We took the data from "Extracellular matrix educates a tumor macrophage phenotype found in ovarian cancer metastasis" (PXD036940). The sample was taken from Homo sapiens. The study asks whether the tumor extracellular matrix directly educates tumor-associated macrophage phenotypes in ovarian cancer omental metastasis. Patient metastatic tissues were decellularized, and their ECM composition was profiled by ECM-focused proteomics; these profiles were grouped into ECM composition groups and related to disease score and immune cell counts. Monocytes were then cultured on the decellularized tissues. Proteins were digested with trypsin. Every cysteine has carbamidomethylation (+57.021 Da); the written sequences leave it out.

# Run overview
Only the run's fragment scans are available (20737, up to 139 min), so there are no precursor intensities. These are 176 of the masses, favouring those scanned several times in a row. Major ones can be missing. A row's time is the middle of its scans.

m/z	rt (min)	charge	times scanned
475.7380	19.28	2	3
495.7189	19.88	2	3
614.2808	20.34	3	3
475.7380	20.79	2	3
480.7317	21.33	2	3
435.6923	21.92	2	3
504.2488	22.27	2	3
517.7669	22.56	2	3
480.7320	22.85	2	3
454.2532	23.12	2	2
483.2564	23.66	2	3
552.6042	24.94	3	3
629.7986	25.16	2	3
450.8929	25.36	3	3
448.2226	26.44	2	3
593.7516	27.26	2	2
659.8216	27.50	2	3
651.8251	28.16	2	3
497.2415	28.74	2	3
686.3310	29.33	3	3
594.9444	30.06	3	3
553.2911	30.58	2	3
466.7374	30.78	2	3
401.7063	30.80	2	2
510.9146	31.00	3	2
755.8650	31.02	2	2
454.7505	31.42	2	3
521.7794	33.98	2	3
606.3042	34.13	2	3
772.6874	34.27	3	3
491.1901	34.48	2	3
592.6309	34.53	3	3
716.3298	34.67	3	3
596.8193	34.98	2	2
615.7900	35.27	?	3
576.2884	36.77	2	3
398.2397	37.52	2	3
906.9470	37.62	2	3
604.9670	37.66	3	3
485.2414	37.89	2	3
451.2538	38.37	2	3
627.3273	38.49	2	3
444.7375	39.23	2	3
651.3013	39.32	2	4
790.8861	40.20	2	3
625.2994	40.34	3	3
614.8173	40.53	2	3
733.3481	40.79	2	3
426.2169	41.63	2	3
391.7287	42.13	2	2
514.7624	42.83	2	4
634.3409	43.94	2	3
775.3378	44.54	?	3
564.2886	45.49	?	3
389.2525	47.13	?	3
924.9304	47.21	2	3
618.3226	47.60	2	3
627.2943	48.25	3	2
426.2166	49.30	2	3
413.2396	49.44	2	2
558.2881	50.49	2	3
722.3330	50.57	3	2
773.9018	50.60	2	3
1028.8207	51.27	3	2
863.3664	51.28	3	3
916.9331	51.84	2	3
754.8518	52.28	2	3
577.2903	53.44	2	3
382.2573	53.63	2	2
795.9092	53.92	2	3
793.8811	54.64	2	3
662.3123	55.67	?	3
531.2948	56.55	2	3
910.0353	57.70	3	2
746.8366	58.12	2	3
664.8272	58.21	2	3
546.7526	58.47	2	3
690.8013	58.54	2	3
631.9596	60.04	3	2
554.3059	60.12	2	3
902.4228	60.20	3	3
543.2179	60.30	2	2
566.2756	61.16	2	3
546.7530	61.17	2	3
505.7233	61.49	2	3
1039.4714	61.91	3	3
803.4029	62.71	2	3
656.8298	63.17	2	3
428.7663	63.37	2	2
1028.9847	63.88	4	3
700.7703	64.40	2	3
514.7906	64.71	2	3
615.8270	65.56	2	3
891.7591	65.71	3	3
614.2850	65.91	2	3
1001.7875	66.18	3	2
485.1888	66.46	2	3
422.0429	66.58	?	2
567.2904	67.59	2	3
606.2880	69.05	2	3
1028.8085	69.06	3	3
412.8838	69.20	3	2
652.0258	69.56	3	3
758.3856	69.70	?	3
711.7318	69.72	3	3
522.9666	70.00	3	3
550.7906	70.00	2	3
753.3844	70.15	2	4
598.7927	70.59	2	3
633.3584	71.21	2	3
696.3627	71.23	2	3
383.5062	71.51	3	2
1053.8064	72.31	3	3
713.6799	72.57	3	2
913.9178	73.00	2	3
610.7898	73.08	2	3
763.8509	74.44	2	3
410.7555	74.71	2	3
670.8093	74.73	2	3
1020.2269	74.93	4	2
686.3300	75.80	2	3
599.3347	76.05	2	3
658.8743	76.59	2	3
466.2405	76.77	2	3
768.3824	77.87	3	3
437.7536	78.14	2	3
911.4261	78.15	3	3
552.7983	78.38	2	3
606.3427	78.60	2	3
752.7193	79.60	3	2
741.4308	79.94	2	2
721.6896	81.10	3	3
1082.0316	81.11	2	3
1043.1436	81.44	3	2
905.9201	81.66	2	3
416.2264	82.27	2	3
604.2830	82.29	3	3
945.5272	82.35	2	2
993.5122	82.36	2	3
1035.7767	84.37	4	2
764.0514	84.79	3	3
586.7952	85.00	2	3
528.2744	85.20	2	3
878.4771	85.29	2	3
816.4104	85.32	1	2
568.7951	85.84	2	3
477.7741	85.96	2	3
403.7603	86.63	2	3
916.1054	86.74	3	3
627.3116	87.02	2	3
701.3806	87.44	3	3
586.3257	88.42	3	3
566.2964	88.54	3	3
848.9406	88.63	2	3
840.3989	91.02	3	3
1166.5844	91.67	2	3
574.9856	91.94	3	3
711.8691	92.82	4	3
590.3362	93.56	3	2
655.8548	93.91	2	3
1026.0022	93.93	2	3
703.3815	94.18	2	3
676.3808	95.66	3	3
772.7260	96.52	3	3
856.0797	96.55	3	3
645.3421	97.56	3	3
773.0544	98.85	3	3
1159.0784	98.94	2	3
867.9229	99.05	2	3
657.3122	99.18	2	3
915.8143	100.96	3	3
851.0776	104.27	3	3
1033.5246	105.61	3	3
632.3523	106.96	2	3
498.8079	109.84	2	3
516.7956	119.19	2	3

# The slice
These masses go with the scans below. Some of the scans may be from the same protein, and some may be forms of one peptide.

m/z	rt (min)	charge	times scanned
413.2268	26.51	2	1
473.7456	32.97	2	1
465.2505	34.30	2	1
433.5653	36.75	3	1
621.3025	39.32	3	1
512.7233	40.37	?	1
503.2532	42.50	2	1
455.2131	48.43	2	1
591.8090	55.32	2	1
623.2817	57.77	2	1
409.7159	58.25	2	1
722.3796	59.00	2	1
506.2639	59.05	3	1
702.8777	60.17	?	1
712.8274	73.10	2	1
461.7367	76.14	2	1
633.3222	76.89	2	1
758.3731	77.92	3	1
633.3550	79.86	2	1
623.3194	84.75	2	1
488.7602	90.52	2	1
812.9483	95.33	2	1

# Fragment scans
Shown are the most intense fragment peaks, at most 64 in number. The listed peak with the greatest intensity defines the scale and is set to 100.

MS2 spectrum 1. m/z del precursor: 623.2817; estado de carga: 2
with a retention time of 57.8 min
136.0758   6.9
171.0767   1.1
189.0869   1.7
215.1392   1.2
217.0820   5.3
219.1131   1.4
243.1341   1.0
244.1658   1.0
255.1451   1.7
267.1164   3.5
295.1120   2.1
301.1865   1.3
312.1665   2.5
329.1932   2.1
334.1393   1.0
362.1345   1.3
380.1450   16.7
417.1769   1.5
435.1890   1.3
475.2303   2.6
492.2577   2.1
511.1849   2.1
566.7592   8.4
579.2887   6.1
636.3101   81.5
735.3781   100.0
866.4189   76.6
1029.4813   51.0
Candidate: TDYMVGSYGPR
Confidence: secure, 99%
Protein: Rho GDP-dissociation inhibitor 1 (ARHGDIA, P52565)
What each peak is:
136.0758   6.9 = imm(Y)
171.0767   1.1 = n/a
189.0869   1.7 = a2
215.1392   1.2 = n/a
217.0820   5.3 = b2
219.1131   1.4 = n/a
243.1341   1.0 = n/a
244.1658   1.0 = n/a
255.1451   1.7 = y2-NH3
267.1164   3.5 = int. YM-CO
295.1120   2.1 = int. YM
301.1865   1.3 = n/a
312.1665   2.5 = y3-NH3
329.1932   2.1 = y3
334.1393   1.0 = n/a
362.1345   1.3 = b3-H2O
380.1450   16.7 = b3
417.1769   1.5 = n/a
435.1890   1.3 = n/a
475.2303   2.6 = y4-NH3
492.2577   2.1 = y4
511.1849   2.1 = b4
566.7592   8.4 = n/a
579.2887   6.1 = y5
636.3101   81.5 = y6
735.3781   100.0 = y7
866.4189   76.6 = y8
1029.4813   51.0 = y9

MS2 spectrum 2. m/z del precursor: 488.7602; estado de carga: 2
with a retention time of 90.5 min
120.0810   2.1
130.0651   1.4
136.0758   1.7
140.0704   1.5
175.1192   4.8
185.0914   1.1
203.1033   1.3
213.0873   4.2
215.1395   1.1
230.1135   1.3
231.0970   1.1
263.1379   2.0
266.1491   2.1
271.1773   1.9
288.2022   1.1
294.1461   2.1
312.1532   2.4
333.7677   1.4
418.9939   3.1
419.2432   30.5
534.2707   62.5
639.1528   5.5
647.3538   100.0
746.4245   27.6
Candidate: ETVLDMLR
Confidence: secure, 99%
Protein: Adenylate kinase isoenzyme 1 (AK1, P00568)
What each peak is:
120.0810   2.1 = n/a
130.0651   1.4 = n/a
136.0758   1.7 = n/a
140.0704   1.5 = n/a
175.1192   4.8 = y1
185.0914   1.1 = n/a
203.1033   1.3 = a2
213.0873   4.2 = b2-H2O
215.1395   1.1 = n/a
230.1135   1.3 = n/a
231.0970   1.1 = b2
263.1379   2.0 = n/a
266.1491   2.1 = n/a
271.1773   1.9 = y2-NH3
288.2022   1.1 = y2
294.1461   2.1 = n/a
312.1532   2.4 = b3-H2O
333.7677   1.4 = n/a
418.9939   3.1 = n/a
419.2432   30.5 = y3
534.2707   62.5 = y4
639.1528   5.5 = n/a
647.3538   100.0 = y5
746.4245   27.6 = y6

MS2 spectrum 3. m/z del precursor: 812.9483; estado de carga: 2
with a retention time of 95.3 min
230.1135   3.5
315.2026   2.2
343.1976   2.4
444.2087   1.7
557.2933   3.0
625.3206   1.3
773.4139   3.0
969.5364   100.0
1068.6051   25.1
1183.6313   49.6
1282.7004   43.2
Candidate: TGAIVDVPVGEELLGR
Confidence: probable, 90%
Protein: ATP synthase F(1) complex subunit alpha, mitochondrial (ATP5F1A, P25705)
What each peak is:
230.1135   3.5 = b3
315.2026   2.2 = a4
343.1976   2.4 = b4
444.2087   1.7 = n/a
557.2933   3.0 = b6
625.3206   1.3 = int. PVGEEL
773.4139   3.0 = y7
969.5364   100.0 = y9
1068.6051   25.1 = y10
1183.6313   49.6 = y11
1282.7004   43.2 = y12

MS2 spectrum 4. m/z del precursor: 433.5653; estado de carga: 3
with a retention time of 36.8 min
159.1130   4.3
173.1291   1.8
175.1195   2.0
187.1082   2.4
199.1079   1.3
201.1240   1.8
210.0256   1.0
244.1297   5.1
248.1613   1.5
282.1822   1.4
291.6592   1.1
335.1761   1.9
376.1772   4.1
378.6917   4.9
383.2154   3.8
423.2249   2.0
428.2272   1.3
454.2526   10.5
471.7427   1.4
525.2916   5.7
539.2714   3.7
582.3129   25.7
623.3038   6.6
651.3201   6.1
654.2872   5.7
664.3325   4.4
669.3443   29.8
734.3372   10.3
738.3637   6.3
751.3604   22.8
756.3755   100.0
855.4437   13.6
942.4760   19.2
Candidate: SGVLSVSSGAAAHR
Confidence: secure, 99%
Protein: Laminin subunit alpha-4 (LAMA4, Q16363)
What each peak is:
159.1130   4.3 = int. SV-CO
173.1291   1.8 = int. LS-CO
175.1195   2.0 = y1
187.1082   2.4 = int. SV
199.1079   1.3 = n/a
201.1240   1.8 = int. LS
210.0256   1.0 = n/a
244.1297   5.1 = b3
248.1613   1.5 = n/a
282.1822   1.4 = n/a
291.6592   1.1 = y6^2
335.1761   1.9 = y7^2
376.1772   4.1 = n/a
378.6917   4.9 = y8^2
383.2154   3.8 = y3
423.2249   2.0 = n/a
428.2272   1.3 = y9^2
454.2526   10.5 = y4
471.7427   1.4 = y10^2
525.2916   5.7 = y5
539.2714   3.7 = n/a
582.3129   25.7 = y6
623.3038   6.6 = n/a
651.3201   6.1 = n/a
654.2872   5.7 = n/a
664.3325   4.4 = n/a
669.3443   29.8 = y7
734.3372   10.3 = n/a
738.3637   6.3 = y8-H2O
751.3604   22.8 = n/a
756.3755   100.0 = y8
855.4437   13.6 = y9
942.4760   19.2 = y10

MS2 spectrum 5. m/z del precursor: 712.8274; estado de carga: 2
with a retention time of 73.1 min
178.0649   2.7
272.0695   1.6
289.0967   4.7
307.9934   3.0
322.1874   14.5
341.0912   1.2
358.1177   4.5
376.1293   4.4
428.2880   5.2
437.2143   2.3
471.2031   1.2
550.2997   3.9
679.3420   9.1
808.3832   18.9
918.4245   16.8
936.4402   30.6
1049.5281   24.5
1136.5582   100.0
Candidate: CQSLQEELDFR
Confidence: secure, 99%
Protein: Lamin-B2 (LMNB2, Q03252)
What each peak is:
178.0649   2.7 = n/a
272.0695   1.6 = b2-NH3
289.0967   4.7 = b2
307.9934   3.0 = n/a
322.1874   14.5 = y2
341.0912   1.2 = n/a
358.1177   4.5 = b3-H2O
376.1293   4.4 = b3
428.2880   5.2 = n/a
437.2143   2.3 = y3
471.2031   1.2 = b4-H2O
550.2997   3.9 = y4
679.3420   9.1 = y5
808.3832   18.9 = y6
918.4245   16.8 = y7-H2O
936.4402   30.6 = y7
1049.5281   24.5 = y8
1136.5582   100.0 = y9

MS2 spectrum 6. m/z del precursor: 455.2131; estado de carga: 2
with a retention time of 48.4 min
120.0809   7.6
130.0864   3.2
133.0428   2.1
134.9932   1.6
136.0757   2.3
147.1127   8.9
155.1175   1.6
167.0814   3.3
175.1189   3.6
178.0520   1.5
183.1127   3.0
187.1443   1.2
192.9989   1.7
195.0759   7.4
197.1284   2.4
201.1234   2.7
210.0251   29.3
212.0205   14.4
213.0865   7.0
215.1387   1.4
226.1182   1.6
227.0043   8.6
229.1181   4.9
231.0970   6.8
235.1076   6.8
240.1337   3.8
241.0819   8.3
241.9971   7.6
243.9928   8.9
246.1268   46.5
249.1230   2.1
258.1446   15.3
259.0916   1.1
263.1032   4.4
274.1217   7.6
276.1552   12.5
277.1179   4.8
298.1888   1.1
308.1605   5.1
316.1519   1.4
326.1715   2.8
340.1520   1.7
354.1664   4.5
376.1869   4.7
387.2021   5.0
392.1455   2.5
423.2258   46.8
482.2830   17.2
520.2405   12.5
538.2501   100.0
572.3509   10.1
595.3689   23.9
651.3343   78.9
Candidate: EELDFQ[+0.9840]K
Confidence: secure, 99%
Protein: Prelamin-A/C (LMNA, P02545)
What each peak is:
120.0809   7.6 = imm(F)
130.0864   3.2 = y1-NH3
133.0428   2.1 = n/a
134.9932   1.6 = n/a
136.0757   2.3 = n/a
147.1127   8.9 = y1
155.1175   1.6 = n/a
167.0814   3.3 = n/a
175.1189   3.6 = n/a
178.0520   1.5 = n/a
183.1127   3.0 = n/a
187.1443   1.2 = n/a
192.9989   1.7 = n/a
195.0759   7.4 = n/a
197.1284   2.4 = n/a
201.1234   2.7 = int. LD-CO
210.0251   29.3 = n/a
212.0205   14.4 = n/a
213.0865   7.0 = n/a
215.1387   1.4 = n/a
226.1182   1.6 = n/a
227.0043   8.6 = n/a
229.1181   4.9 = int. LD
231.0970   6.8 = a2
235.1076   6.8 = int. DF-CO
240.1337   3.8 = n/a
241.0819   8.3 = b2-H2O
241.9971   7.6 = n/a
243.9928   8.9 = n/a
246.1268   46.5 = n/a
249.1230   2.1 = int. FQ[+0.9840]-CO
258.1446   15.3 = y2-H2O
259.0916   1.1 = b2
263.1032   4.4 = int. DF
274.1217   7.6 = n/a
276.1552   12.5 = y2
277.1179   4.8 = int. FQ[+0.9840]
298.1888   1.1 = n/a
308.1605   5.1 = n/a
316.1519   1.4 = n/a
326.1715   2.8 = y5^2
340.1520   1.7 = n/a
354.1664   4.5 = b3-H2O
376.1869   4.7 = int. LDF
387.2021   5.0 = n/a
392.1455   2.5 = int. DFQ[+0.9840]
423.2258   46.8 = y3
482.2830   17.2 = n/a
520.2405   12.5 = y4-H2O
538.2501   100.0 = y4
572.3509   10.1 = n/a
595.3689   23.9 = n/a
651.3343   78.9 = y5

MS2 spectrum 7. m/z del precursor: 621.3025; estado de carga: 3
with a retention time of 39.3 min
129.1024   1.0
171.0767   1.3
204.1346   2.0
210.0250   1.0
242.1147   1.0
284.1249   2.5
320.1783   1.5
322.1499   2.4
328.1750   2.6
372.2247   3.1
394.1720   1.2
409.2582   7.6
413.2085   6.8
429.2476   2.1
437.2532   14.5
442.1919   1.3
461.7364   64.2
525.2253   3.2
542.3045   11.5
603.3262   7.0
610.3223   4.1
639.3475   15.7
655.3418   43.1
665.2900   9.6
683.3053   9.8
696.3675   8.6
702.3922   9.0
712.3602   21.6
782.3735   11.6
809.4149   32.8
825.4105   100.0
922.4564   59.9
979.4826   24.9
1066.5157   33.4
Candidate: TGP[+15.9949]P[+15.9949]GPSGISGPP[+15.9949]GP[+15.9949]P[+15.9949]GPAGK
Confidence: uncertain, 55%
Alternatives: TGPP[+15.9949]GP[+15.9949]SGISGPP[+15.9949]GP[+15.9949]P[+15.9949]GPAGK (outside chance, 5%); TGP[+15.9949]P[+15.9949]GPSGISGP[+15.9949]P[+15.9949]GPP[+15.9949]GPAGK (outside chance, 5%)
Positional isomers that this scan does not fully resolve.
Protein: Collagen alpha-2(I) chain (COL1A2, P08123), if the peptide is right
What each peak is, assuming the first:
129.1024   1.0 = y1-H2O
171.0767   1.3 = int. GP[+15.9949]
204.1346   2.0 = y2
210.0250   1.0 = n/a
242.1147   1.0 = int. GPS
284.1249   2.5 = int. GP[+15.9949]P[+15.9949]
320.1783   1.5 = n/a
322.1499   2.4 = n/a
328.1750   2.6 = y7^2
372.2247   3.1 = y4
394.1720   1.2 = n/a
409.2582   7.6 = n/a
413.2085   6.8 = y9^2
429.2476   2.1 = y5
437.2532   14.5 = n/a
442.1919   1.3 = b5
461.7364   64.2 = y10^2
525.2253   3.2 = n/a
542.3045   11.5 = n/a
603.3262   7.0 = n/a
610.3223   4.1 = n/a
639.3475   15.7 = n/a
655.3418   43.1 = y7
665.2900   9.6 = b8-H2O
683.3053   9.8 = b8
696.3675   8.6 = n/a
702.3922   9.0 = n/a
712.3602   21.6 = y8
782.3735   11.6 = n/a
809.4149   32.8 = n/a
825.4105   100.0 = y9
922.4564   59.9 = y10
979.4826   24.9 = y11
1066.5157   33.4 = y12

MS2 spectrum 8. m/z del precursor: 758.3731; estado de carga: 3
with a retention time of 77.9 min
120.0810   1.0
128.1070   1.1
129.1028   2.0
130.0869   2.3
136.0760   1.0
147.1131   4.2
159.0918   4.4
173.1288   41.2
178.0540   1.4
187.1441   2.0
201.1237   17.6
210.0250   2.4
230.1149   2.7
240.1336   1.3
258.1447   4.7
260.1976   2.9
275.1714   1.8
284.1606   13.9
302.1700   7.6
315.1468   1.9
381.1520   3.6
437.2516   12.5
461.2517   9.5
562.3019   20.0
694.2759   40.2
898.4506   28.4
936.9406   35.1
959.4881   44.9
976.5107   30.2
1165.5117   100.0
Candidate: SITVTLGAHN[+0.9840]ITEEEDTWQK
Confidence: uncertain, 60%
Alternatives: SITVTLGAHNITEEEDTWQK at M+1 (outside chance, 30%)
Deamidation and a 13C precursor both add about 1 Da.
Protein: Chymase (CMA1, P23946)
What each peak is, assuming the first:
120.0810   1.0 = n/a
128.1070   1.1 = n/a
129.1028   2.0 = y1-H2O
130.0869   2.3 = y1-NH3
136.0760   1.0 = n/a
147.1131   4.2 = y1
159.0918   4.4 = imm(W)
173.1288   41.2 = a2
178.0540   1.4 = n/a
187.1441   2.0 = n/a
201.1237   17.6 = b2
210.0250   2.4 = n/a
230.1149   2.7 = n/a
240.1336   1.3 = n/a
258.1447   4.7 = y2-NH3
260.1976   2.9 = n/a
275.1714   1.8 = y2
284.1606   13.9 = b3-H2O
302.1700   7.6 = b3
315.1468   1.9 = int. WQ
381.1520   3.6 = int. GAHN[+0.9840]
437.2516   12.5 = n/a
461.2517   9.5 = y3
562.3019   20.0 = y4
694.2759   40.2 = n/a
898.4506   28.4 = n/a
936.9406   35.1 = y16^2
959.4881   44.9 = n/a
976.5107   30.2 = n/a
1165.5117   100.0 = y9

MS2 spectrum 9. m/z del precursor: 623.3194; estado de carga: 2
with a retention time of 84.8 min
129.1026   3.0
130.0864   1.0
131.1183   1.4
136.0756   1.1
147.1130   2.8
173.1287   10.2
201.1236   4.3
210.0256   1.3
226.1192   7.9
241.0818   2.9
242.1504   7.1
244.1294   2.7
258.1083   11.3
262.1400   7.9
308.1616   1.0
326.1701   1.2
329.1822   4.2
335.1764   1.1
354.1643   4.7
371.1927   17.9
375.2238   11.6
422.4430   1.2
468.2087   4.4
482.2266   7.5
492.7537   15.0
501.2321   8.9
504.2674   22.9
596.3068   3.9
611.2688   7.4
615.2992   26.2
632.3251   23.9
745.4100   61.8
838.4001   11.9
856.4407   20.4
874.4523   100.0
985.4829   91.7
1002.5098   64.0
Candidate: [+43.0058]-SIQEIQELDK
Confidence: probable, 85%
Protein: Rho GDP-dissociation inhibitor 1 (ARHGDIA, P52565)
What each peak is:
129.1026   3.0 = y1-H2O
130.0864   1.0 = y1-NH3
131.1183   1.4 = n/a
136.0756   1.1 = n/a
147.1130   2.8 = y1
173.1287   10.2 = n/a
201.1236   4.3 = n/a
210.0256   1.3 = n/a
226.1192   7.9 = b2-H2O
241.0818   2.9 = n/a
242.1504   7.1 = int. IQ
244.1294   2.7 = b2
258.1083   11.3 = int. QE
262.1400   7.9 = y2
308.1616   1.0 = n/a
326.1701   1.2 = n/a
329.1822   4.2 = n/a
335.1764   1.1 = n/a
354.1643   4.7 = n/a
371.1927   17.9 = int. IQE
375.2238   11.6 = y3
422.4430   1.2 = n/a
468.2087   4.4 = n/a
482.2266   7.5 = n/a
492.7537   15.0 = y8-H2O^2
501.2321   8.9 = b4
504.2674   22.9 = y4
596.3068   3.9 = b5-H2O
611.2688   7.4 = n/a
615.2992   26.2 = y5-NH3
632.3251   23.9 = y5
745.4100   61.8 = y6
838.4001   11.9 = n/a
856.4407   20.4 = y7-H2O
874.4523   100.0 = y7
985.4829   91.7 = y8-NH3
1002.5098   64.0 = y8

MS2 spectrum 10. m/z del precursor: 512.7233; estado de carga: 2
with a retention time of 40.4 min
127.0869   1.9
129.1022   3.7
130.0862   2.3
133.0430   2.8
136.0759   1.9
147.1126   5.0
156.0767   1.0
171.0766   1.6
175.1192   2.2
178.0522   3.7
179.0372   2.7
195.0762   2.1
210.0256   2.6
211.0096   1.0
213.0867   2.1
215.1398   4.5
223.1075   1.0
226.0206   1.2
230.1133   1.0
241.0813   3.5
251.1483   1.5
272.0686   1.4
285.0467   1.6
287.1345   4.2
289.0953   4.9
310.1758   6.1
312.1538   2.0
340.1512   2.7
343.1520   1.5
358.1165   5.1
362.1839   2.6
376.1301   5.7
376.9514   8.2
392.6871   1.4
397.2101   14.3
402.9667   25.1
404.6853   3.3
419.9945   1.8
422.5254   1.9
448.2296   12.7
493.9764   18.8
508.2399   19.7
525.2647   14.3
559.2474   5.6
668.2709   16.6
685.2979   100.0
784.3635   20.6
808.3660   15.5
Candidate: [-17.0265]-QEVCQSYK
Confidence: secure, 99%
Protein: Annexin A6 (ANXA6, P08133)
What each peak is:
127.0869   1.9 = n/a
129.1022   3.7 = y1-H2O
130.0862   2.3 = y1-NH3
133.0430   2.8 = imm(C(cam))
136.0759   1.9 = imm(Y)
147.1126   5.0 = y1
156.0767   1.0 = n/a
171.0766   1.6 = n/a
175.1192   2.2 = n/a
178.0522   3.7 = n/a
179.0372   2.7 = n/a
195.0762   2.1 = n/a
210.0256   2.6 = n/a
211.0096   1.0 = n/a
213.0867   2.1 = a2
215.1398   4.5 = n/a
223.1075   1.0 = n/a
226.0206   1.2 = n/a
230.1133   1.0 = n/a
241.0813   3.5 = b2
251.1483   1.5 = n/a
272.0686   1.4 = n/a
285.0467   1.6 = n/a
287.1345   4.2 = n/a
289.0953   4.9 = int. CQ
310.1758   6.1 = y2
312.1538   2.0 = a3
340.1512   2.7 = b3
343.1520   1.5 = y5^2
358.1165   5.1 = int. CQS-H2O
362.1839   2.6 = n/a
376.1301   5.7 = int. CQS
376.9514   8.2 = n/a
392.6871   1.4 = y6^2
397.2101   14.3 = y3
402.9667   25.1 = n/a
404.6853   3.3 = n/a
419.9945   1.8 = n/a
422.5254   1.9 = n/a
448.2296   12.7 = n/a
493.9764   18.8 = n/a
508.2399   19.7 = y4-NH3
525.2647   14.3 = y4
559.2474   5.6 = n/a
668.2709   16.6 = y5-NH3
685.2979   100.0 = y5
784.3635   20.6 = y6
808.3660   15.5 = n/a

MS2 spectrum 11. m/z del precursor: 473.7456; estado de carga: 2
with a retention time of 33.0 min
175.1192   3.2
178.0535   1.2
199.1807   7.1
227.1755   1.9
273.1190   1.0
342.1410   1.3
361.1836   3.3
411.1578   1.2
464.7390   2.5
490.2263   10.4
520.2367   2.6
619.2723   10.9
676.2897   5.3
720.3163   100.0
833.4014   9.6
Candidate: LITEEAN[+0.9840]R
Confidence: secure, 99%
Protein: Laminin subunit alpha-4 (LAMA4, Q16363)
What each peak is:
175.1192   3.2 = y1
178.0535   1.2 = n/a
199.1807   7.1 = a2
227.1755   1.9 = b2
273.1190   1.0 = y2-NH3
342.1410   1.3 = n/a
361.1836   3.3 = y3
411.1578   1.2 = n/a
464.7390   2.5 = p-H2O^2
490.2263   10.4 = y4
520.2367   2.6 = n/a
619.2723   10.9 = y5
676.2897   5.3 = n/a
720.3163   100.0 = y6
833.4014   9.6 = y7

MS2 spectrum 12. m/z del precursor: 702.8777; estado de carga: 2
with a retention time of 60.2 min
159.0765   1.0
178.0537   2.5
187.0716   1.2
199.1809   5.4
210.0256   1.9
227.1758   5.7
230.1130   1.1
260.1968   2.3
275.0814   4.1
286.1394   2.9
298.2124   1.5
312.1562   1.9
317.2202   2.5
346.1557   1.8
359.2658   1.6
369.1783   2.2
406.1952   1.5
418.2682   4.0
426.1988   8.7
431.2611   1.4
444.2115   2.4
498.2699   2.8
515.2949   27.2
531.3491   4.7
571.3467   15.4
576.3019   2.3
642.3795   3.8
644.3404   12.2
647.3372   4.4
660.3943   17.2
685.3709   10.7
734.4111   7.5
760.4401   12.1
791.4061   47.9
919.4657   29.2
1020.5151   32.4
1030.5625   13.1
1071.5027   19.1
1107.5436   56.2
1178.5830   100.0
Candidate: ILASTQFEPTAAR
Confidence: secure, 99%
Protein: Endoplasmic reticulum aminopeptidase 1 (ERAP1, Q9NZ08)
What each peak is:
159.0765   1.0 = int. AS
178.0537   2.5 = n/a
187.0716   1.2 = n/a
199.1809   5.4 = a2
210.0256   1.9 = n/a
227.1758   5.7 = b2
230.1130   1.1 = int. TQ
260.1968   2.3 = n/a
275.0814   4.1 = n/a
286.1394   2.9 = n/a
298.2124   1.5 = b3
312.1562   1.9 = n/a
317.2202   2.5 = n/a
346.1557   1.8 = n/a
359.2658   1.6 = n/a
369.1783   2.2 = n/a
406.1952   1.5 = n/a
418.2682   4.0 = n/a
426.1988   8.7 = n/a
431.2611   1.4 = n/a
444.2115   2.4 = n/a
498.2699   2.8 = y5-NH3
515.2949   27.2 = y5
531.3491   4.7 = n/a
571.3467   15.4 = n/a
576.3019   2.3 = n/a
642.3795   3.8 = n/a
644.3404   12.2 = y6
647.3372   4.4 = n/a
660.3943   17.2 = n/a
685.3709   10.7 = n/a
734.4111   7.5 = n/a
760.4401   12.1 = n/a
791.4061   47.9 = y7
919.4657   29.2 = y8
1020.5151   32.4 = y9
1030.5625   13.1 = n/a
1071.5027   19.1 = n/a
1107.5436   56.2 = y10
1178.5830   100.0 = y11

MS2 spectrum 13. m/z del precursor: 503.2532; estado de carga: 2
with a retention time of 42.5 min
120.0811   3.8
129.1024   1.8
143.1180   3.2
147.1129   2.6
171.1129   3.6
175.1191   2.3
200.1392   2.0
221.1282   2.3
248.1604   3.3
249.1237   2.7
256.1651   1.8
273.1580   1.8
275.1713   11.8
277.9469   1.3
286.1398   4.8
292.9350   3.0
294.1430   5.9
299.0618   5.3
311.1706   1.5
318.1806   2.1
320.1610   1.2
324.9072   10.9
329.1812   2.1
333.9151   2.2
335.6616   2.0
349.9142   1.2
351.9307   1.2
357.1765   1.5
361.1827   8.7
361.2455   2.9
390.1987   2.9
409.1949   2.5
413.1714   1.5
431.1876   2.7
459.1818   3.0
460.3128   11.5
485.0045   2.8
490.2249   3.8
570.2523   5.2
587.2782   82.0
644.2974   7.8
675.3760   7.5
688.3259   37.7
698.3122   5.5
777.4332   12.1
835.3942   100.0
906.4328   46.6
Candidate: VAFTPEGER
Confidence: secure, 99%
Protein: Endoplasmic reticulum chaperone BiP (HSPA5, P11021)
What each peak is:
120.0811   3.8 = imm(F)
129.1024   1.8 = n/a
143.1180   3.2 = a2
147.1129   2.6 = n/a
171.1129   3.6 = b2
175.1191   2.3 = y1
200.1392   2.0 = n/a
221.1282   2.3 = int. FT-CO
248.1604   3.3 = n/a
249.1237   2.7 = int. FT
256.1651   1.8 = n/a
273.1580   1.8 = n/a
275.1713   11.8 = n/a
277.9469   1.3 = n/a
286.1398   4.8 = n/a
292.9350   3.0 = n/a
294.1430   5.9 = y5^2
299.0618   5.3 = n/a
311.1706   1.5 = n/a
318.1806   2.1 = b3
320.1610   1.2 = int. AFT
324.9072   10.9 = n/a
329.1812   2.1 = n/a
333.9151   2.2 = n/a
335.6616   2.0 = y6-H2O^2
349.9142   1.2 = n/a
351.9307   1.2 = n/a
357.1765   1.5 = n/a
361.1827   8.7 = y3
361.2455   2.9 = n/a
390.1987   2.9 = n/a
409.1949   2.5 = y7-H2O^2
413.1714   1.5 = n/a
431.1876   2.7 = n/a
459.1818   3.0 = n/a
460.3128   11.5 = n/a
485.0045   2.8 = n/a
490.2249   3.8 = y4
570.2523   5.2 = y5-NH3
587.2782   82.0 = y5
644.2974   7.8 = n/a
675.3760   7.5 = n/a
688.3259   37.7 = y6
698.3122   5.5 = n/a
777.4332   12.1 = n/a
835.3942   100.0 = y7
906.4328   46.6 = y8

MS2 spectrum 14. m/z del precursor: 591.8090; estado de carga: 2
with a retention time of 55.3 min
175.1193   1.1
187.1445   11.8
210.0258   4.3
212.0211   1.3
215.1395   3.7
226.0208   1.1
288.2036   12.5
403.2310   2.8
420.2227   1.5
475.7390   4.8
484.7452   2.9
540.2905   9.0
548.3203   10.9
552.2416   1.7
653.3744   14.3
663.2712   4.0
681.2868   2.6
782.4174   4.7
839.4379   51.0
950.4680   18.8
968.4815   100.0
Candidate: TLEGELHDLR
Confidence: secure, 99%
Protein: Prelamin-A/C (LMNA, P02545)
What each peak is:
175.1193   1.1 = y1
187.1445   11.8 = a2
210.0258   4.3 = n/a
212.0211   1.3 = n/a
215.1395   3.7 = b2
226.0208   1.1 = n/a
288.2036   12.5 = y2
403.2310   2.8 = y3
420.2227   1.5 = y7^2
475.7390   4.8 = y8-H2O^2
484.7452   2.9 = y8^2
540.2905   9.0 = y4
548.3203   10.9 = n/a
552.2416   1.7 = n/a
653.3744   14.3 = y5
663.2712   4.0 = n/a
681.2868   2.6 = n/a
782.4174   4.7 = y6
839.4379   51.0 = y7
950.4680   18.8 = y8-H2O
968.4815   100.0 = y8

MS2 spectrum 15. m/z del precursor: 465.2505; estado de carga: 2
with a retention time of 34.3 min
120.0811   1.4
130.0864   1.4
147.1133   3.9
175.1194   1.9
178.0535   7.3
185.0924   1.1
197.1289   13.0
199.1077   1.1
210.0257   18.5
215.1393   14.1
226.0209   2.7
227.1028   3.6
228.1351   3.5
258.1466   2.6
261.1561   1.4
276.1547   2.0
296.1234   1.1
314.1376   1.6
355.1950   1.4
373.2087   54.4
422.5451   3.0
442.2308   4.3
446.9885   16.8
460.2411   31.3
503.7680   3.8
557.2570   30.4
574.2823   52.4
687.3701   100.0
Candidate: EILNSPEK
Confidence: secure, 99%
Protein: 14-3-3 protein zeta/delta (YWHAZ, P63104) (or a close relative)
What each peak is:
120.0811   1.4 = n/a
130.0864   1.4 = y1-NH3
147.1133   3.9 = y1
175.1194   1.9 = n/a
178.0535   7.3 = n/a
185.0924   1.1 = int. SP
197.1289   13.0 = n/a
199.1077   1.1 = int. PE-CO
210.0257   18.5 = n/a
215.1393   14.1 = a2
226.0209   2.7 = n/a
227.1028   3.6 = int. PE
228.1351   3.5 = int. LN
258.1466   2.6 = y2-H2O
261.1561   1.4 = n/a
276.1547   2.0 = y2
296.1234   1.1 = int. SPE-H2O
314.1376   1.6 = int. SPE
355.1950   1.4 = y3-H2O
373.2087   54.4 = y3
422.5451   3.0 = n/a
442.2308   4.3 = y4-H2O
446.9885   16.8 = n/a
460.2411   31.3 = y4
503.7680   3.8 = n/a
557.2570   30.4 = y5-NH3
574.2823   52.4 = y5
687.3701   100.0 = y6

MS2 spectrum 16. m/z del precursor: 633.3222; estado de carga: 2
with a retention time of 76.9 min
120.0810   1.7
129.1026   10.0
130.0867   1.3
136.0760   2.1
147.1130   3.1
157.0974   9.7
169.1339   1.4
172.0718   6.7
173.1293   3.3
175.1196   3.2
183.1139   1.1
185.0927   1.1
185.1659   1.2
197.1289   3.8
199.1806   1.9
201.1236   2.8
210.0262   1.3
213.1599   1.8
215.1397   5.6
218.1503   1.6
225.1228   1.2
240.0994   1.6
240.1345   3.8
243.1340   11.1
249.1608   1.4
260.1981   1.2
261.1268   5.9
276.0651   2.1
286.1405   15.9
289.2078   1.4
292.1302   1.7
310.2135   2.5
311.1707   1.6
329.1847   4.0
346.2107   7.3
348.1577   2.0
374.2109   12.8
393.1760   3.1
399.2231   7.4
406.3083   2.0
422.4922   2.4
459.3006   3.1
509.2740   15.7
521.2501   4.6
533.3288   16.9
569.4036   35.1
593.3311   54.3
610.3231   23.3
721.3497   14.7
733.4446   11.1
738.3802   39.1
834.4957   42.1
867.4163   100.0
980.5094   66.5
Candidate: [+43.0058]-LELEQTYQAK
Confidence: probable, 85%
Protein: Lamin-B2 (LMNB2, Q03252)
What each peak is:
120.0810   1.7 = n/a
129.1026   10.0 = a1
130.0867   1.3 = y1-NH3
136.0760   2.1 = imm(Y)
147.1130   3.1 = y1
157.0974   9.7 = b1
169.1339   1.4 = n/a
172.0718   6.7 = n/a
173.1293   3.3 = n/a
175.1196   3.2 = n/a
183.1139   1.1 = n/a
185.0927   1.1 = n/a
185.1659   1.2 = n/a
197.1289   3.8 = n/a
199.1806   1.9 = n/a
201.1236   2.8 = y2-NH3
210.0262   1.3 = n/a
213.1599   1.8 = n/a
215.1397   5.6 = int. EL-CO
218.1503   1.6 = y2
225.1228   1.2 = int. EL-H2O
240.0994   1.6 = n/a
240.1345   3.8 = n/a
243.1340   11.1 = int. EL
249.1608   1.4 = n/a
260.1981   1.2 = n/a
261.1268   5.9 = n/a
276.0651   2.1 = n/a
286.1405   15.9 = b2
289.2078   1.4 = n/a
292.1302   1.7 = int. YQ
310.2135   2.5 = n/a
311.1707   1.6 = n/a
329.1847   4.0 = y3-NH3
346.2107   7.3 = y3
348.1577   2.0 = n/a
374.2109   12.8 = n/a
393.1760   3.1 = int. QTY
399.2231   7.4 = b3
406.3083   2.0 = n/a
422.4922   2.4 = n/a
459.3006   3.1 = n/a
509.2740   15.7 = y4
521.2501   4.6 = n/a
533.3288   16.9 = n/a
569.4036   35.1 = n/a
593.3311   54.3 = n/a
610.3231   23.3 = y5
721.3497   14.7 = y6-NH3
733.4446   11.1 = n/a
738.3802   39.1 = y6
834.4957   42.1 = n/a
867.4163   100.0 = y7
980.5094   66.5 = y8

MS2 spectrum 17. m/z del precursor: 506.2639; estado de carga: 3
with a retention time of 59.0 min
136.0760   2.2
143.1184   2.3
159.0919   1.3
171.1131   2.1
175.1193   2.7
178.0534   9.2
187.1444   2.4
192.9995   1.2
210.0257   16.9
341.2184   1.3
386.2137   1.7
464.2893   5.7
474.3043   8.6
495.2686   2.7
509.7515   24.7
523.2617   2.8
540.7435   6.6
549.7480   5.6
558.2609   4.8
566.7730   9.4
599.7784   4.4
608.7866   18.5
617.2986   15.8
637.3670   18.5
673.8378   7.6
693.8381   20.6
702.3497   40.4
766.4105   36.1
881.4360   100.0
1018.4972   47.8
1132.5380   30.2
Candidate: IGITNHDEYSLVR
Confidence: secure, 99%
Protein: Talin-1 (TLN1, Q9Y490)
What each peak is:
136.0760   2.2 = imm(Y)
143.1184   2.3 = a2
159.0919   1.3 = n/a
171.1131   2.1 = b2
175.1193   2.7 = y1
178.0534   9.2 = n/a
187.1444   2.4 = n/a
192.9995   1.2 = n/a
210.0257   16.9 = n/a
341.2184   1.3 = n/a
386.2137   1.7 = n/a
464.2893   5.7 = n/a
474.3043   8.6 = y4
495.2686   2.7 = n/a
509.7515   24.7 = y8^2
523.2617   2.8 = n/a
540.7435   6.6 = n/a
549.7480   5.6 = n/a
558.2609   4.8 = y9-NH3^2
566.7730   9.4 = y9^2
599.7784   4.4 = n/a
608.7866   18.5 = y10-NH3^2
617.2986   15.8 = y10^2
637.3670   18.5 = y5
673.8378   7.6 = y11^2
693.8381   20.6 = y12-NH3^2
702.3497   40.4 = y12^2
766.4105   36.1 = y6
881.4360   100.0 = y7
1018.4972   47.8 = y8
1132.5380   30.2 = y9

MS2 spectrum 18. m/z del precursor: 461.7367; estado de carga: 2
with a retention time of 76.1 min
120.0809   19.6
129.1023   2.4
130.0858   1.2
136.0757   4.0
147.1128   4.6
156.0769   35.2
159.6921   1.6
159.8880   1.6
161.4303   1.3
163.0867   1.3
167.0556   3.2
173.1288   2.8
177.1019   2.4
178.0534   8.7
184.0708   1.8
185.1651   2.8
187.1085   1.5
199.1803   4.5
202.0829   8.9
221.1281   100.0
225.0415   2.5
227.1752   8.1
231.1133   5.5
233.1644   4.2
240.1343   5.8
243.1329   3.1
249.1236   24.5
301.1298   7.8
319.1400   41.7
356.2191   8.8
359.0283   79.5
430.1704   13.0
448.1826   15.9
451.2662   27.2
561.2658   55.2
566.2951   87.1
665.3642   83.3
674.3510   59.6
Candidate: TFLLEYH
Confidence: secure, 99%
Protein: Sorting nexin-6 (SNX6, Q9UNH7) (or a close relative)
What each peak is:
120.0809   19.6 = imm(F)
129.1023   2.4 = n/a
130.0858   1.2 = n/a
136.0757   4.0 = imm(Y)
147.1128   4.6 = n/a
156.0769   35.2 = y1
159.6921   1.6 = n/a
159.8880   1.6 = n/a
161.4303   1.3 = n/a
163.0867   1.3 = n/a
167.0556   3.2 = n/a
173.1288   2.8 = n/a
177.1019   2.4 = n/a
178.0534   8.7 = n/a
184.0708   1.8 = n/a
185.1651   2.8 = n/a
187.1085   1.5 = n/a
199.1803   4.5 = int. LL-CO
202.0829   8.9 = n/a
221.1281   100.0 = a2
225.0415   2.5 = n/a
227.1752   8.1 = int. LL
231.1133   5.5 = b2-H2O
233.1644   4.2 = n/a
240.1343   5.8 = n/a
243.1329   3.1 = int. LE
249.1236   24.5 = b2
301.1298   7.8 = y2-H2O
319.1400   41.7 = y2
356.2191   8.8 = int. LLE
359.0283   79.5 = n/a
430.1704   13.0 = y3-H2O
448.1826   15.9 = y3
451.2662   27.2 = n/a
561.2658   55.2 = y4
566.2951   87.1 = n/a
665.3642   83.3 = n/a
674.3510   59.6 = y5

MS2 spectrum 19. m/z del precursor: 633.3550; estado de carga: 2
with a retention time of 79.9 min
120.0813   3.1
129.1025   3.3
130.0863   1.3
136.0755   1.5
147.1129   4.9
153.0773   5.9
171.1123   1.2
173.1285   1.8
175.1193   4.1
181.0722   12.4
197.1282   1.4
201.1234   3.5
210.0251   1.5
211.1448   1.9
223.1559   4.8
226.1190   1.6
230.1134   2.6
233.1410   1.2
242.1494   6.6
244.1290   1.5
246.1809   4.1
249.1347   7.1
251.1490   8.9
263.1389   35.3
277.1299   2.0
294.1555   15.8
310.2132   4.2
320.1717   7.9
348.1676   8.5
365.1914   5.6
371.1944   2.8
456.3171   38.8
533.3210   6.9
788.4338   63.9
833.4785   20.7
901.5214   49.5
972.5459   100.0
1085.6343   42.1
Candidate: [+43.0058]-HLAISNMPLVK
Confidence: probable, 90%
Protein: Endoplasmic reticulum aminopeptidase 1 (ERAP1, Q9NZ08)
What each peak is:
120.0813   3.1 = n/a
129.1025   3.3 = y1-H2O
130.0863   1.3 = y1-NH3
136.0755   1.5 = n/a
147.1129   4.9 = y1
153.0773   5.9 = a1
171.1123   1.2 = n/a
173.1285   1.8 = int. IS-CO
175.1193   4.1 = n/a
181.0722   12.4 = b1
197.1282   1.4 = n/a
201.1234   3.5 = int. IS
210.0251   1.5 = n/a
211.1448   1.9 = int. PL
223.1559   4.8 = n/a
226.1190   1.6 = n/a
230.1134   2.6 = n/a
233.1410   1.2 = n/a
242.1494   6.6 = n/a
244.1290   1.5 = n/a
246.1809   4.1 = y2
249.1347   7.1 = n/a
251.1490   8.9 = n/a
263.1389   35.3 = n/a
277.1299   2.0 = n/a
294.1555   15.8 = b2
310.2132   4.2 = int. PLV
320.1717   7.9 = n/a
348.1676   8.5 = n/a
365.1914   5.6 = b3
371.1944   2.8 = n/a
456.3171   38.8 = y4
533.3210   6.9 = n/a
788.4338   63.9 = y7
833.4785   20.7 = n/a
901.5214   49.5 = y8
972.5459   100.0 = y9
1085.6343   42.1 = y10

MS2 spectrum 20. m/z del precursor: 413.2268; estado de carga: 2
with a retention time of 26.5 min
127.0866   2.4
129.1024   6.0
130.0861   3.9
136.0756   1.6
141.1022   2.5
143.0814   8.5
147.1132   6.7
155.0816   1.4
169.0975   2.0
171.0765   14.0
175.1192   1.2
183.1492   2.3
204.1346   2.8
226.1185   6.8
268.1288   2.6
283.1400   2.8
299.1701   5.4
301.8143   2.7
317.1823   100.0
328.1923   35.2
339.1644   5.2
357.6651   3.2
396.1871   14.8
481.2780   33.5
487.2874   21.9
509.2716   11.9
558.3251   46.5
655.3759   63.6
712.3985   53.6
Candidate: GP[+15.9949]PGAIGP[+15.9949]K
Confidence: favoured, 65%
Protein: Collagen alpha-1(VII) chain (COL7A1, Q02388), if the peptide is right
What each peak is:
127.0866   2.4 = int. PG-CO
129.1024   6.0 = y1-H2O
130.0861   3.9 = y1-NH3
136.0756   1.6 = n/a
141.1022   2.5 = n/a
143.0814   8.5 = a2
147.1132   6.7 = y1
155.0816   1.4 = int. PG
169.0975   2.0 = n/a
171.0765   14.0 = b2
175.1192   1.2 = n/a
183.1492   2.3 = n/a
204.1346   2.8 = n/a
226.1185   6.8 = int. PGA
268.1288   2.6 = b3
283.1400   2.8 = n/a
299.1701   5.4 = y3-H2O
301.8143   2.7 = n/a
317.1823   100.0 = y3
328.1923   35.2 = y7^2
339.1644   5.2 = int. P[+15.9949]PGA
357.6651   3.2 = n/a
396.1871   14.8 = b5
481.2780   33.5 = a6
487.2874   21.9 = n/a
509.2716   11.9 = b6
558.3251   46.5 = y6
655.3759   63.6 = y7
712.3985   53.6 = n/a

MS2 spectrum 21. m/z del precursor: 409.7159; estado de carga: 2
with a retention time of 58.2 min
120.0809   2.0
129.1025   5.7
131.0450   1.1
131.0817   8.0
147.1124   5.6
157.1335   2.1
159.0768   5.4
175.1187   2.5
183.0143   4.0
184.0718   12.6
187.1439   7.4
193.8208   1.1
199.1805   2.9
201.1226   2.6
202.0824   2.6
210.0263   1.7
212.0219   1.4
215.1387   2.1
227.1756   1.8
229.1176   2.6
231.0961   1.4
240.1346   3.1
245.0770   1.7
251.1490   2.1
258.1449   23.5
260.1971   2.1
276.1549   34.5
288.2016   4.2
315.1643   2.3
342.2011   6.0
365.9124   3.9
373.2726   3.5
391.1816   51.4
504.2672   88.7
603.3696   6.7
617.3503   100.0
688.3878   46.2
Candidate: [+43.0058]-SALLDEK
Confidence: probable, 85%
Protein: Myosin-10 (MYH10, P35580) (or a close relative)
What each peak is:
120.0809   2.0 = n/a
129.1025   5.7 = y1-H2O
131.0450   1.1 = b1
131.0817   8.0 = n/a
147.1124   5.6 = y1
157.1335   2.1 = n/a
159.0768   5.4 = n/a
175.1187   2.5 = n/a
183.0143   4.0 = n/a
184.0718   12.6 = b2-H2O
187.1439   7.4 = n/a
193.8208   1.1 = n/a
199.1805   2.9 = int. LL-CO
201.1226   2.6 = int. LD-CO
202.0824   2.6 = b2
210.0263   1.7 = n/a
212.0219   1.4 = n/a
215.1387   2.1 = n/a
227.1756   1.8 = int. LL
229.1176   2.6 = int. LD
231.0961   1.4 = n/a
240.1346   3.1 = n/a
245.0770   1.7 = int. DE
251.1490   2.1 = n/a
258.1449   23.5 = y2-H2O
260.1971   2.1 = n/a
276.1549   34.5 = y2
288.2016   4.2 = n/a
315.1643   2.3 = b3
342.2011   6.0 = int. LLD
365.9124   3.9 = n/a
373.2726   3.5 = n/a
391.1816   51.4 = y3
504.2672   88.7 = y4
603.3696   6.7 = n/a
617.3503   100.0 = y5
688.3878   46.2 = y6

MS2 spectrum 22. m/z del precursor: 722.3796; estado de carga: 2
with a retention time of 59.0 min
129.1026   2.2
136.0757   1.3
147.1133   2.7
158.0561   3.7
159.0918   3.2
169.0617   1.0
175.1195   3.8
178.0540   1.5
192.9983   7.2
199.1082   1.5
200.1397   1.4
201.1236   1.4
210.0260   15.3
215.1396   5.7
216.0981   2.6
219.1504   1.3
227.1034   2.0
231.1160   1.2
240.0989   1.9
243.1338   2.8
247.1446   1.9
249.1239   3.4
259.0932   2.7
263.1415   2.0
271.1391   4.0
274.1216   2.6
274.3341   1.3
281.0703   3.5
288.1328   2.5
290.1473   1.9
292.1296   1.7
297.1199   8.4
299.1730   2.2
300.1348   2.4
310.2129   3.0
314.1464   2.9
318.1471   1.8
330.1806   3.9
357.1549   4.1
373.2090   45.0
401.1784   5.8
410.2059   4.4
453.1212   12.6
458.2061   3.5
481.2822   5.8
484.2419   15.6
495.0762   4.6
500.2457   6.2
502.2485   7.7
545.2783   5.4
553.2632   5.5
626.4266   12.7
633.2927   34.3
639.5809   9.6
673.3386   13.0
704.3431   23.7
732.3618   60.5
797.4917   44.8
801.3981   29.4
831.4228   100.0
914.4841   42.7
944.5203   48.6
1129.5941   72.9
Candidate: VSQGQLVVMQ[+0.9840]PEK
Confidence: secure, 99%
Protein: Protein disulfide-isomerase A4 (PDIA4, P13667)
What each peak is:
129.1026   2.2 = y1-H2O
136.0757   1.3 = n/a
147.1133   2.7 = y1
158.0561   3.7 = n/a
159.0918   3.2 = n/a
169.0617   1.0 = n/a
175.1195   3.8 = n/a
178.0540   1.5 = n/a
192.9983   7.2 = n/a
199.1082   1.5 = int. Q[+0.9840]P-CO
200.1397   1.4 = n/a
201.1236   1.4 = n/a
210.0260   15.3 = n/a
215.1396   5.7 = n/a
216.0981   2.6 = int. SQ
219.1504   1.3 = n/a
227.1034   2.0 = int. Q[+0.9840]P
231.1160   1.2 = int. VM
240.0989   1.9 = n/a
243.1338   2.8 = n/a
247.1446   1.9 = n/a
249.1239   3.4 = n/a
259.0932   2.7 = n/a
263.1415   2.0 = n/a
271.1391   4.0 = n/a
274.1216   2.6 = n/a
274.3341   1.3 = n/a
281.0703   3.5 = n/a
288.1328   2.5 = n/a
290.1473   1.9 = n/a
292.1296   1.7 = n/a
297.1199   8.4 = n/a
299.1730   2.2 = int. GQL
300.1348   2.4 = n/a
310.2129   3.0 = n/a
314.1464   2.9 = int. QGQ
318.1471   1.8 = n/a
330.1806   3.9 = n/a
357.1549   4.1 = n/a
373.2090   45.0 = y3
401.1784   5.8 = int. SQGQ
410.2059   4.4 = n/a
453.1212   12.6 = n/a
458.2061   3.5 = n/a
481.2822   5.8 = n/a
484.2419   15.6 = y4-H2O
495.0762   4.6 = n/a
500.2457   6.2 = b5
502.2485   7.7 = y4
545.2783   5.4 = n/a
553.2632   5.5 = n/a
626.4266   12.7 = n/a
633.2927   34.3 = y5
639.5809   9.6 = n/a
673.3386   13.0 = n/a
704.3431   23.7 = n/a
732.3618   60.5 = y6
797.4917   44.8 = n/a
801.3981   29.4 = n/a
831.4228   100.0 = y7
914.4841   42.7 = n/a
944.5203   48.6 = y8
1129.5941   72.9 = y10

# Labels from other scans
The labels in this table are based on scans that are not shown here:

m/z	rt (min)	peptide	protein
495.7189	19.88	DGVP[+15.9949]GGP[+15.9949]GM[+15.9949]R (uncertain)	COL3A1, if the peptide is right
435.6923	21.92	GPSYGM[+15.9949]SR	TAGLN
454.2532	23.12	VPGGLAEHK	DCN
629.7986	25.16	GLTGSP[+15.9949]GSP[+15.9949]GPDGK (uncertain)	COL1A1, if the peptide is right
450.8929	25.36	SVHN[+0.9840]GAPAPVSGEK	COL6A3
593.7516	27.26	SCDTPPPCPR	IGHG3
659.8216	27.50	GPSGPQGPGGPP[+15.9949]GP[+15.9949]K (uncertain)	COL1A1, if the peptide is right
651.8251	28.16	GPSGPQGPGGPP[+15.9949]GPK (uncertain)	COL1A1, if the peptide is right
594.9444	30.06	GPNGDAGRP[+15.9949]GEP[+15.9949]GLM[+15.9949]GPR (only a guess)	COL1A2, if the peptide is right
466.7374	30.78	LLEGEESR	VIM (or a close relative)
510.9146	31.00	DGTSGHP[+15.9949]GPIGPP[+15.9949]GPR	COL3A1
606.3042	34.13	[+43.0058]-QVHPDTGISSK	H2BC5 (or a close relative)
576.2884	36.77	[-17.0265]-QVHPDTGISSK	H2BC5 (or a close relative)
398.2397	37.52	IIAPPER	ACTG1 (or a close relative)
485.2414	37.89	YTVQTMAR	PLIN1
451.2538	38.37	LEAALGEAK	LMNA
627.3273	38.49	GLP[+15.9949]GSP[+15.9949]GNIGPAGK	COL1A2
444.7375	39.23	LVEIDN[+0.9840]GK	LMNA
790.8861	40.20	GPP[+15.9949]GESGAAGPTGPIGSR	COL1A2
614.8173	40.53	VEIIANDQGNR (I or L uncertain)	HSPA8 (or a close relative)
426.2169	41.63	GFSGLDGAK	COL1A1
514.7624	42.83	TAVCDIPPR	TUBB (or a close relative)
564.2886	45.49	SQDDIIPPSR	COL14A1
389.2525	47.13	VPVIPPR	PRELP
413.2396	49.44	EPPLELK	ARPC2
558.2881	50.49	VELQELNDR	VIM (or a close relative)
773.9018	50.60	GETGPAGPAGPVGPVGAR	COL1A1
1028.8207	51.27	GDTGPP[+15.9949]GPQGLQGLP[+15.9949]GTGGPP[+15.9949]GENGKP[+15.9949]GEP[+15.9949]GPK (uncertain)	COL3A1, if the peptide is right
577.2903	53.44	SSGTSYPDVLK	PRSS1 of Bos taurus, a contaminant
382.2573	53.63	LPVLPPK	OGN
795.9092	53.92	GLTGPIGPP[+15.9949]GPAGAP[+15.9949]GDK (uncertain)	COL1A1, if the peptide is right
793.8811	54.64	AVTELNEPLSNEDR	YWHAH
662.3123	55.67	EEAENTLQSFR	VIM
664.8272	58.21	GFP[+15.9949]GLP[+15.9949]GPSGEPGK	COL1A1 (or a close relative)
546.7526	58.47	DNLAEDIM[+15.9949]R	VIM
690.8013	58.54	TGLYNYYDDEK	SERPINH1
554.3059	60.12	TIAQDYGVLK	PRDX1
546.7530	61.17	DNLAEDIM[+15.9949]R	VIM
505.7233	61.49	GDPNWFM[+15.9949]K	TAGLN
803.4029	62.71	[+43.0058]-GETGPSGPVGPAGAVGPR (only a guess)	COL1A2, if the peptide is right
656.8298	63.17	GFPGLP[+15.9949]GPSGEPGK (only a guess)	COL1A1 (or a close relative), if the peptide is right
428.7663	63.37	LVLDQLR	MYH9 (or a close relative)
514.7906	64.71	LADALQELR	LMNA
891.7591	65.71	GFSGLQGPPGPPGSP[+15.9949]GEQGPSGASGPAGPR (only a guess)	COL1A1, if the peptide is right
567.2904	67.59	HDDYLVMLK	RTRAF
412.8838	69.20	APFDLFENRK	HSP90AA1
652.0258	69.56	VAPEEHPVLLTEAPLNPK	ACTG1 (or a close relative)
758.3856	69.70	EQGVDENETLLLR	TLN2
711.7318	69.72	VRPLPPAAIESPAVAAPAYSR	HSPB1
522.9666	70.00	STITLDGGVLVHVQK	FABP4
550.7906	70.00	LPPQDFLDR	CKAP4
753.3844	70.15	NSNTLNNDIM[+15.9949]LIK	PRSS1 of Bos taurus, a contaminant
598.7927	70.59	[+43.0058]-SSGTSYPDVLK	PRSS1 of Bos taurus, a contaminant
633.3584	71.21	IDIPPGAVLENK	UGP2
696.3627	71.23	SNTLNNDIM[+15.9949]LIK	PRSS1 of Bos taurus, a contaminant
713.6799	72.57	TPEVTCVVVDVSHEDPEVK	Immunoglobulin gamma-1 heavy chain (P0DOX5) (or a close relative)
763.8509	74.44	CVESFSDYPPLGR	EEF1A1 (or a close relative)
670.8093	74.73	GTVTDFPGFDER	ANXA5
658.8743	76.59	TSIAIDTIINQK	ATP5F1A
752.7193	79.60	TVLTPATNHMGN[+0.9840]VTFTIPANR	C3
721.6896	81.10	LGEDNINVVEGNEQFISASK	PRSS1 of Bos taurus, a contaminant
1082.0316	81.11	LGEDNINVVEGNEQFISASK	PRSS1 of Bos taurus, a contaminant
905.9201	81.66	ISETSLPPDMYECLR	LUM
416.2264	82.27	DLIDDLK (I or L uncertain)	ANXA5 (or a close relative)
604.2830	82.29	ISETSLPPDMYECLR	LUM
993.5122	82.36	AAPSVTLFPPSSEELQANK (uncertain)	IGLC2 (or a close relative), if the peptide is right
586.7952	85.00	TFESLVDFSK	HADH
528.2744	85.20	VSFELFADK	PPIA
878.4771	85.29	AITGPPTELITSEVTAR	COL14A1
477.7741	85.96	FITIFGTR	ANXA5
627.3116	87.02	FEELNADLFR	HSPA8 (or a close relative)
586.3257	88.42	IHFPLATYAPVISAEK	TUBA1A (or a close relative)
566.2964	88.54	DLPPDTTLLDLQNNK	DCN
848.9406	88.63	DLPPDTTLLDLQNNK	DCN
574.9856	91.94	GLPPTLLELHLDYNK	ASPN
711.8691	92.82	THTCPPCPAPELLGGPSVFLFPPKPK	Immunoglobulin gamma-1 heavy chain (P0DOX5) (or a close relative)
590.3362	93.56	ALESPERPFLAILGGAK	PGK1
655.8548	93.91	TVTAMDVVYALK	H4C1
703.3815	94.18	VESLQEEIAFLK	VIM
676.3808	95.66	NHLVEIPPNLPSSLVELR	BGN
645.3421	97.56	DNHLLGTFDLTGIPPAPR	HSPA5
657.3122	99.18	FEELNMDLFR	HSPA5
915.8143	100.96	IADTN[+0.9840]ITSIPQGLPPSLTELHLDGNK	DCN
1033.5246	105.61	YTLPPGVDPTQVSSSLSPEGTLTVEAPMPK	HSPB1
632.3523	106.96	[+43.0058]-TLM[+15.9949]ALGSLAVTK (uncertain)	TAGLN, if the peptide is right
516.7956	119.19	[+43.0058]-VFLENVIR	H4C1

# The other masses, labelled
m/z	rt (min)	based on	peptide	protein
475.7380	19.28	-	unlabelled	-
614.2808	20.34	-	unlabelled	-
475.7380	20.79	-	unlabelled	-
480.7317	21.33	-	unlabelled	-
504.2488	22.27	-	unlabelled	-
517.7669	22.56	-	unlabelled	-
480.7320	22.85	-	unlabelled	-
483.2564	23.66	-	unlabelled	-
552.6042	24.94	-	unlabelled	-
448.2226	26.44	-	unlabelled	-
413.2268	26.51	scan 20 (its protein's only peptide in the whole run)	GP[+15.9949]PGAIGP[+15.9949]K (uncertain)	COL7A1, if the peptide is right (rests on one peptide)
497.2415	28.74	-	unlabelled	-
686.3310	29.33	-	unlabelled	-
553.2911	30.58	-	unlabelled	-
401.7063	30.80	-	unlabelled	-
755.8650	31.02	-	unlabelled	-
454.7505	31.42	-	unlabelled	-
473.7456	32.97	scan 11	LITEEAN[+0.9840]R	LAMA4
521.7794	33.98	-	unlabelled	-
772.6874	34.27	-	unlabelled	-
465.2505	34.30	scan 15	EILNSPEK	YWHAZ (or a close relative)
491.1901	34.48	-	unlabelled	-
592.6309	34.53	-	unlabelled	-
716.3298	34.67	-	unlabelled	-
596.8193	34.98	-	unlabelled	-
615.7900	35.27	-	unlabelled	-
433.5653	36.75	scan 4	SGVLSVSSGAAAHR	LAMA4
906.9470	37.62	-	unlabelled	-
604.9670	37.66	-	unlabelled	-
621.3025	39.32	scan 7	TGP[+15.9949]P[+15.9949]GPSGISGPP[+15.9949]GP[+15.9949]P[+15.9949]GPAGK (uncertain)	COL1A2, if the peptide is right
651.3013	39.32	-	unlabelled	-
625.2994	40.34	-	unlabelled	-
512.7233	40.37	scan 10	[-17.0265]-QEVCQSYK	ANXA6
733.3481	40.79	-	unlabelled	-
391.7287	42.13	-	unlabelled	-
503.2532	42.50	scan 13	VAFTPEGER	HSPA5
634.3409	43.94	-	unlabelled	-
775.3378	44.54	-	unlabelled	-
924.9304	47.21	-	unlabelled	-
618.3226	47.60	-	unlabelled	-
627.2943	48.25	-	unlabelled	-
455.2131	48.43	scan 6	EELDFQ[+0.9840]K	LMNA
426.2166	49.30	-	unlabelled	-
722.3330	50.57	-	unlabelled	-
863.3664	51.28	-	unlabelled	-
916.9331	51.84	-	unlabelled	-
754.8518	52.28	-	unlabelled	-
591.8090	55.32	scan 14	TLEGELHDLR	LMNA
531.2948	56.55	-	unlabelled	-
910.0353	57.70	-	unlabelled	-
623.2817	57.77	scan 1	TDYMVGSYGPR	ARHGDIA
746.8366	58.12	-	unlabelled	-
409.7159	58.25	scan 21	[+43.0058]-SALLDEK	MYH10 (or a close relative)
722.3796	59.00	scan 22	VSQGQLVVMQ[+0.9840]PEK	PDIA4
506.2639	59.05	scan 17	IGITNHDEYSLVR	TLN1
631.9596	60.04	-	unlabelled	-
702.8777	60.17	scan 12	ILASTQFEPTAAR	ERAP1
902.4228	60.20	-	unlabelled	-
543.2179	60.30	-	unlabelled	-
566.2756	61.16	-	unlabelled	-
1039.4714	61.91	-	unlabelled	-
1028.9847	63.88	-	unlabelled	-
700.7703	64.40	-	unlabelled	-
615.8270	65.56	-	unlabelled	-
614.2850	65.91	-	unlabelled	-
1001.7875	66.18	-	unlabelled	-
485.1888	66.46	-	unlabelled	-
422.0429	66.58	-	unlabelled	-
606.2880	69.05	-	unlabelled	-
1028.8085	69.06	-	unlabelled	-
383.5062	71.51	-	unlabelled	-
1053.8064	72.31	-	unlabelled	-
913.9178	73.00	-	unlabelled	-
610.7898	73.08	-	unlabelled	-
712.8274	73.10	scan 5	CQSLQEELDFR	LMNB2
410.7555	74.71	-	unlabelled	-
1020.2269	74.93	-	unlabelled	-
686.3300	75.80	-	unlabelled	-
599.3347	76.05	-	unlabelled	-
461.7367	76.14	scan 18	TFLLEYH	SNX6 (or a close relative)
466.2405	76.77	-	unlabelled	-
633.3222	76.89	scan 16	[+43.0058]-LELEQTYQAK	LMNB2
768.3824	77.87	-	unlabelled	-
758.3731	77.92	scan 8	SITVTLGAHN[+0.9840]ITEEEDTWQK (uncertain)	CMA1
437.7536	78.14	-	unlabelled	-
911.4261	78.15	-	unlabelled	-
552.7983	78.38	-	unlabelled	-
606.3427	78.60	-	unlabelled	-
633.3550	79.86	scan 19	[+43.0058]-HLAISNMPLVK	ERAP1
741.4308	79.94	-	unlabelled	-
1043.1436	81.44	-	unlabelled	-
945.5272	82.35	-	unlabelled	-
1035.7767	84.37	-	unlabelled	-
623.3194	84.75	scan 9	[+43.0058]-SIQEIQELDK	ARHGDIA
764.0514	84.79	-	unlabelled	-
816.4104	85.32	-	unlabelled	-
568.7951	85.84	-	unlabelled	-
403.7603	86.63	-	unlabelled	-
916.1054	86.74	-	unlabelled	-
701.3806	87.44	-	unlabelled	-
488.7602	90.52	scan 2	ETVLDMLR	AK1
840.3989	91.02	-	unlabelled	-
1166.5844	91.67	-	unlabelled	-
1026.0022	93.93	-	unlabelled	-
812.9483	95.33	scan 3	TGAIVDVPVGEELLGR	ATP5F1A
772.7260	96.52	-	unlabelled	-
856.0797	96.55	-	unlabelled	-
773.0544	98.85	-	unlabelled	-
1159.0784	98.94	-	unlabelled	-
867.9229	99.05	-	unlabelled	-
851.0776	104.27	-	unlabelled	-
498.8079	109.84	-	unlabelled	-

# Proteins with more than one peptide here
- Scans 1 and 9: 2 peptides of Rho GDP-dissociation inhibitor 1 (ARHGDIA, P52565). These scans cover residues 34-43 and 142-152 of its 204 residues.
- Scans 4 and 11: 2 peptides of Laminin subunit alpha-4 (LAMA4, Q16363). These scans cover residues 296-309 and 736-743 of its 1823 residues.
- Scans 5 and 16: 2 peptides of Lamin-B2 (LMNB2, Q03252). These scans cover residues 212-222 and 276-285 of its 620 residues.
- Scans 6 and 14: 2 peptides of Prelamin-A/C (LMNA, P02545). These scans cover residues 157-166 and 202-208 of its 664 residues.
- Scans 12 and 19: 2 peptides of Endoplasmic reticulum aminopeptidase 1 (ERAP1, Q9NZ08). These scans cover residues 176-188 and 213-223 of its 941 residues.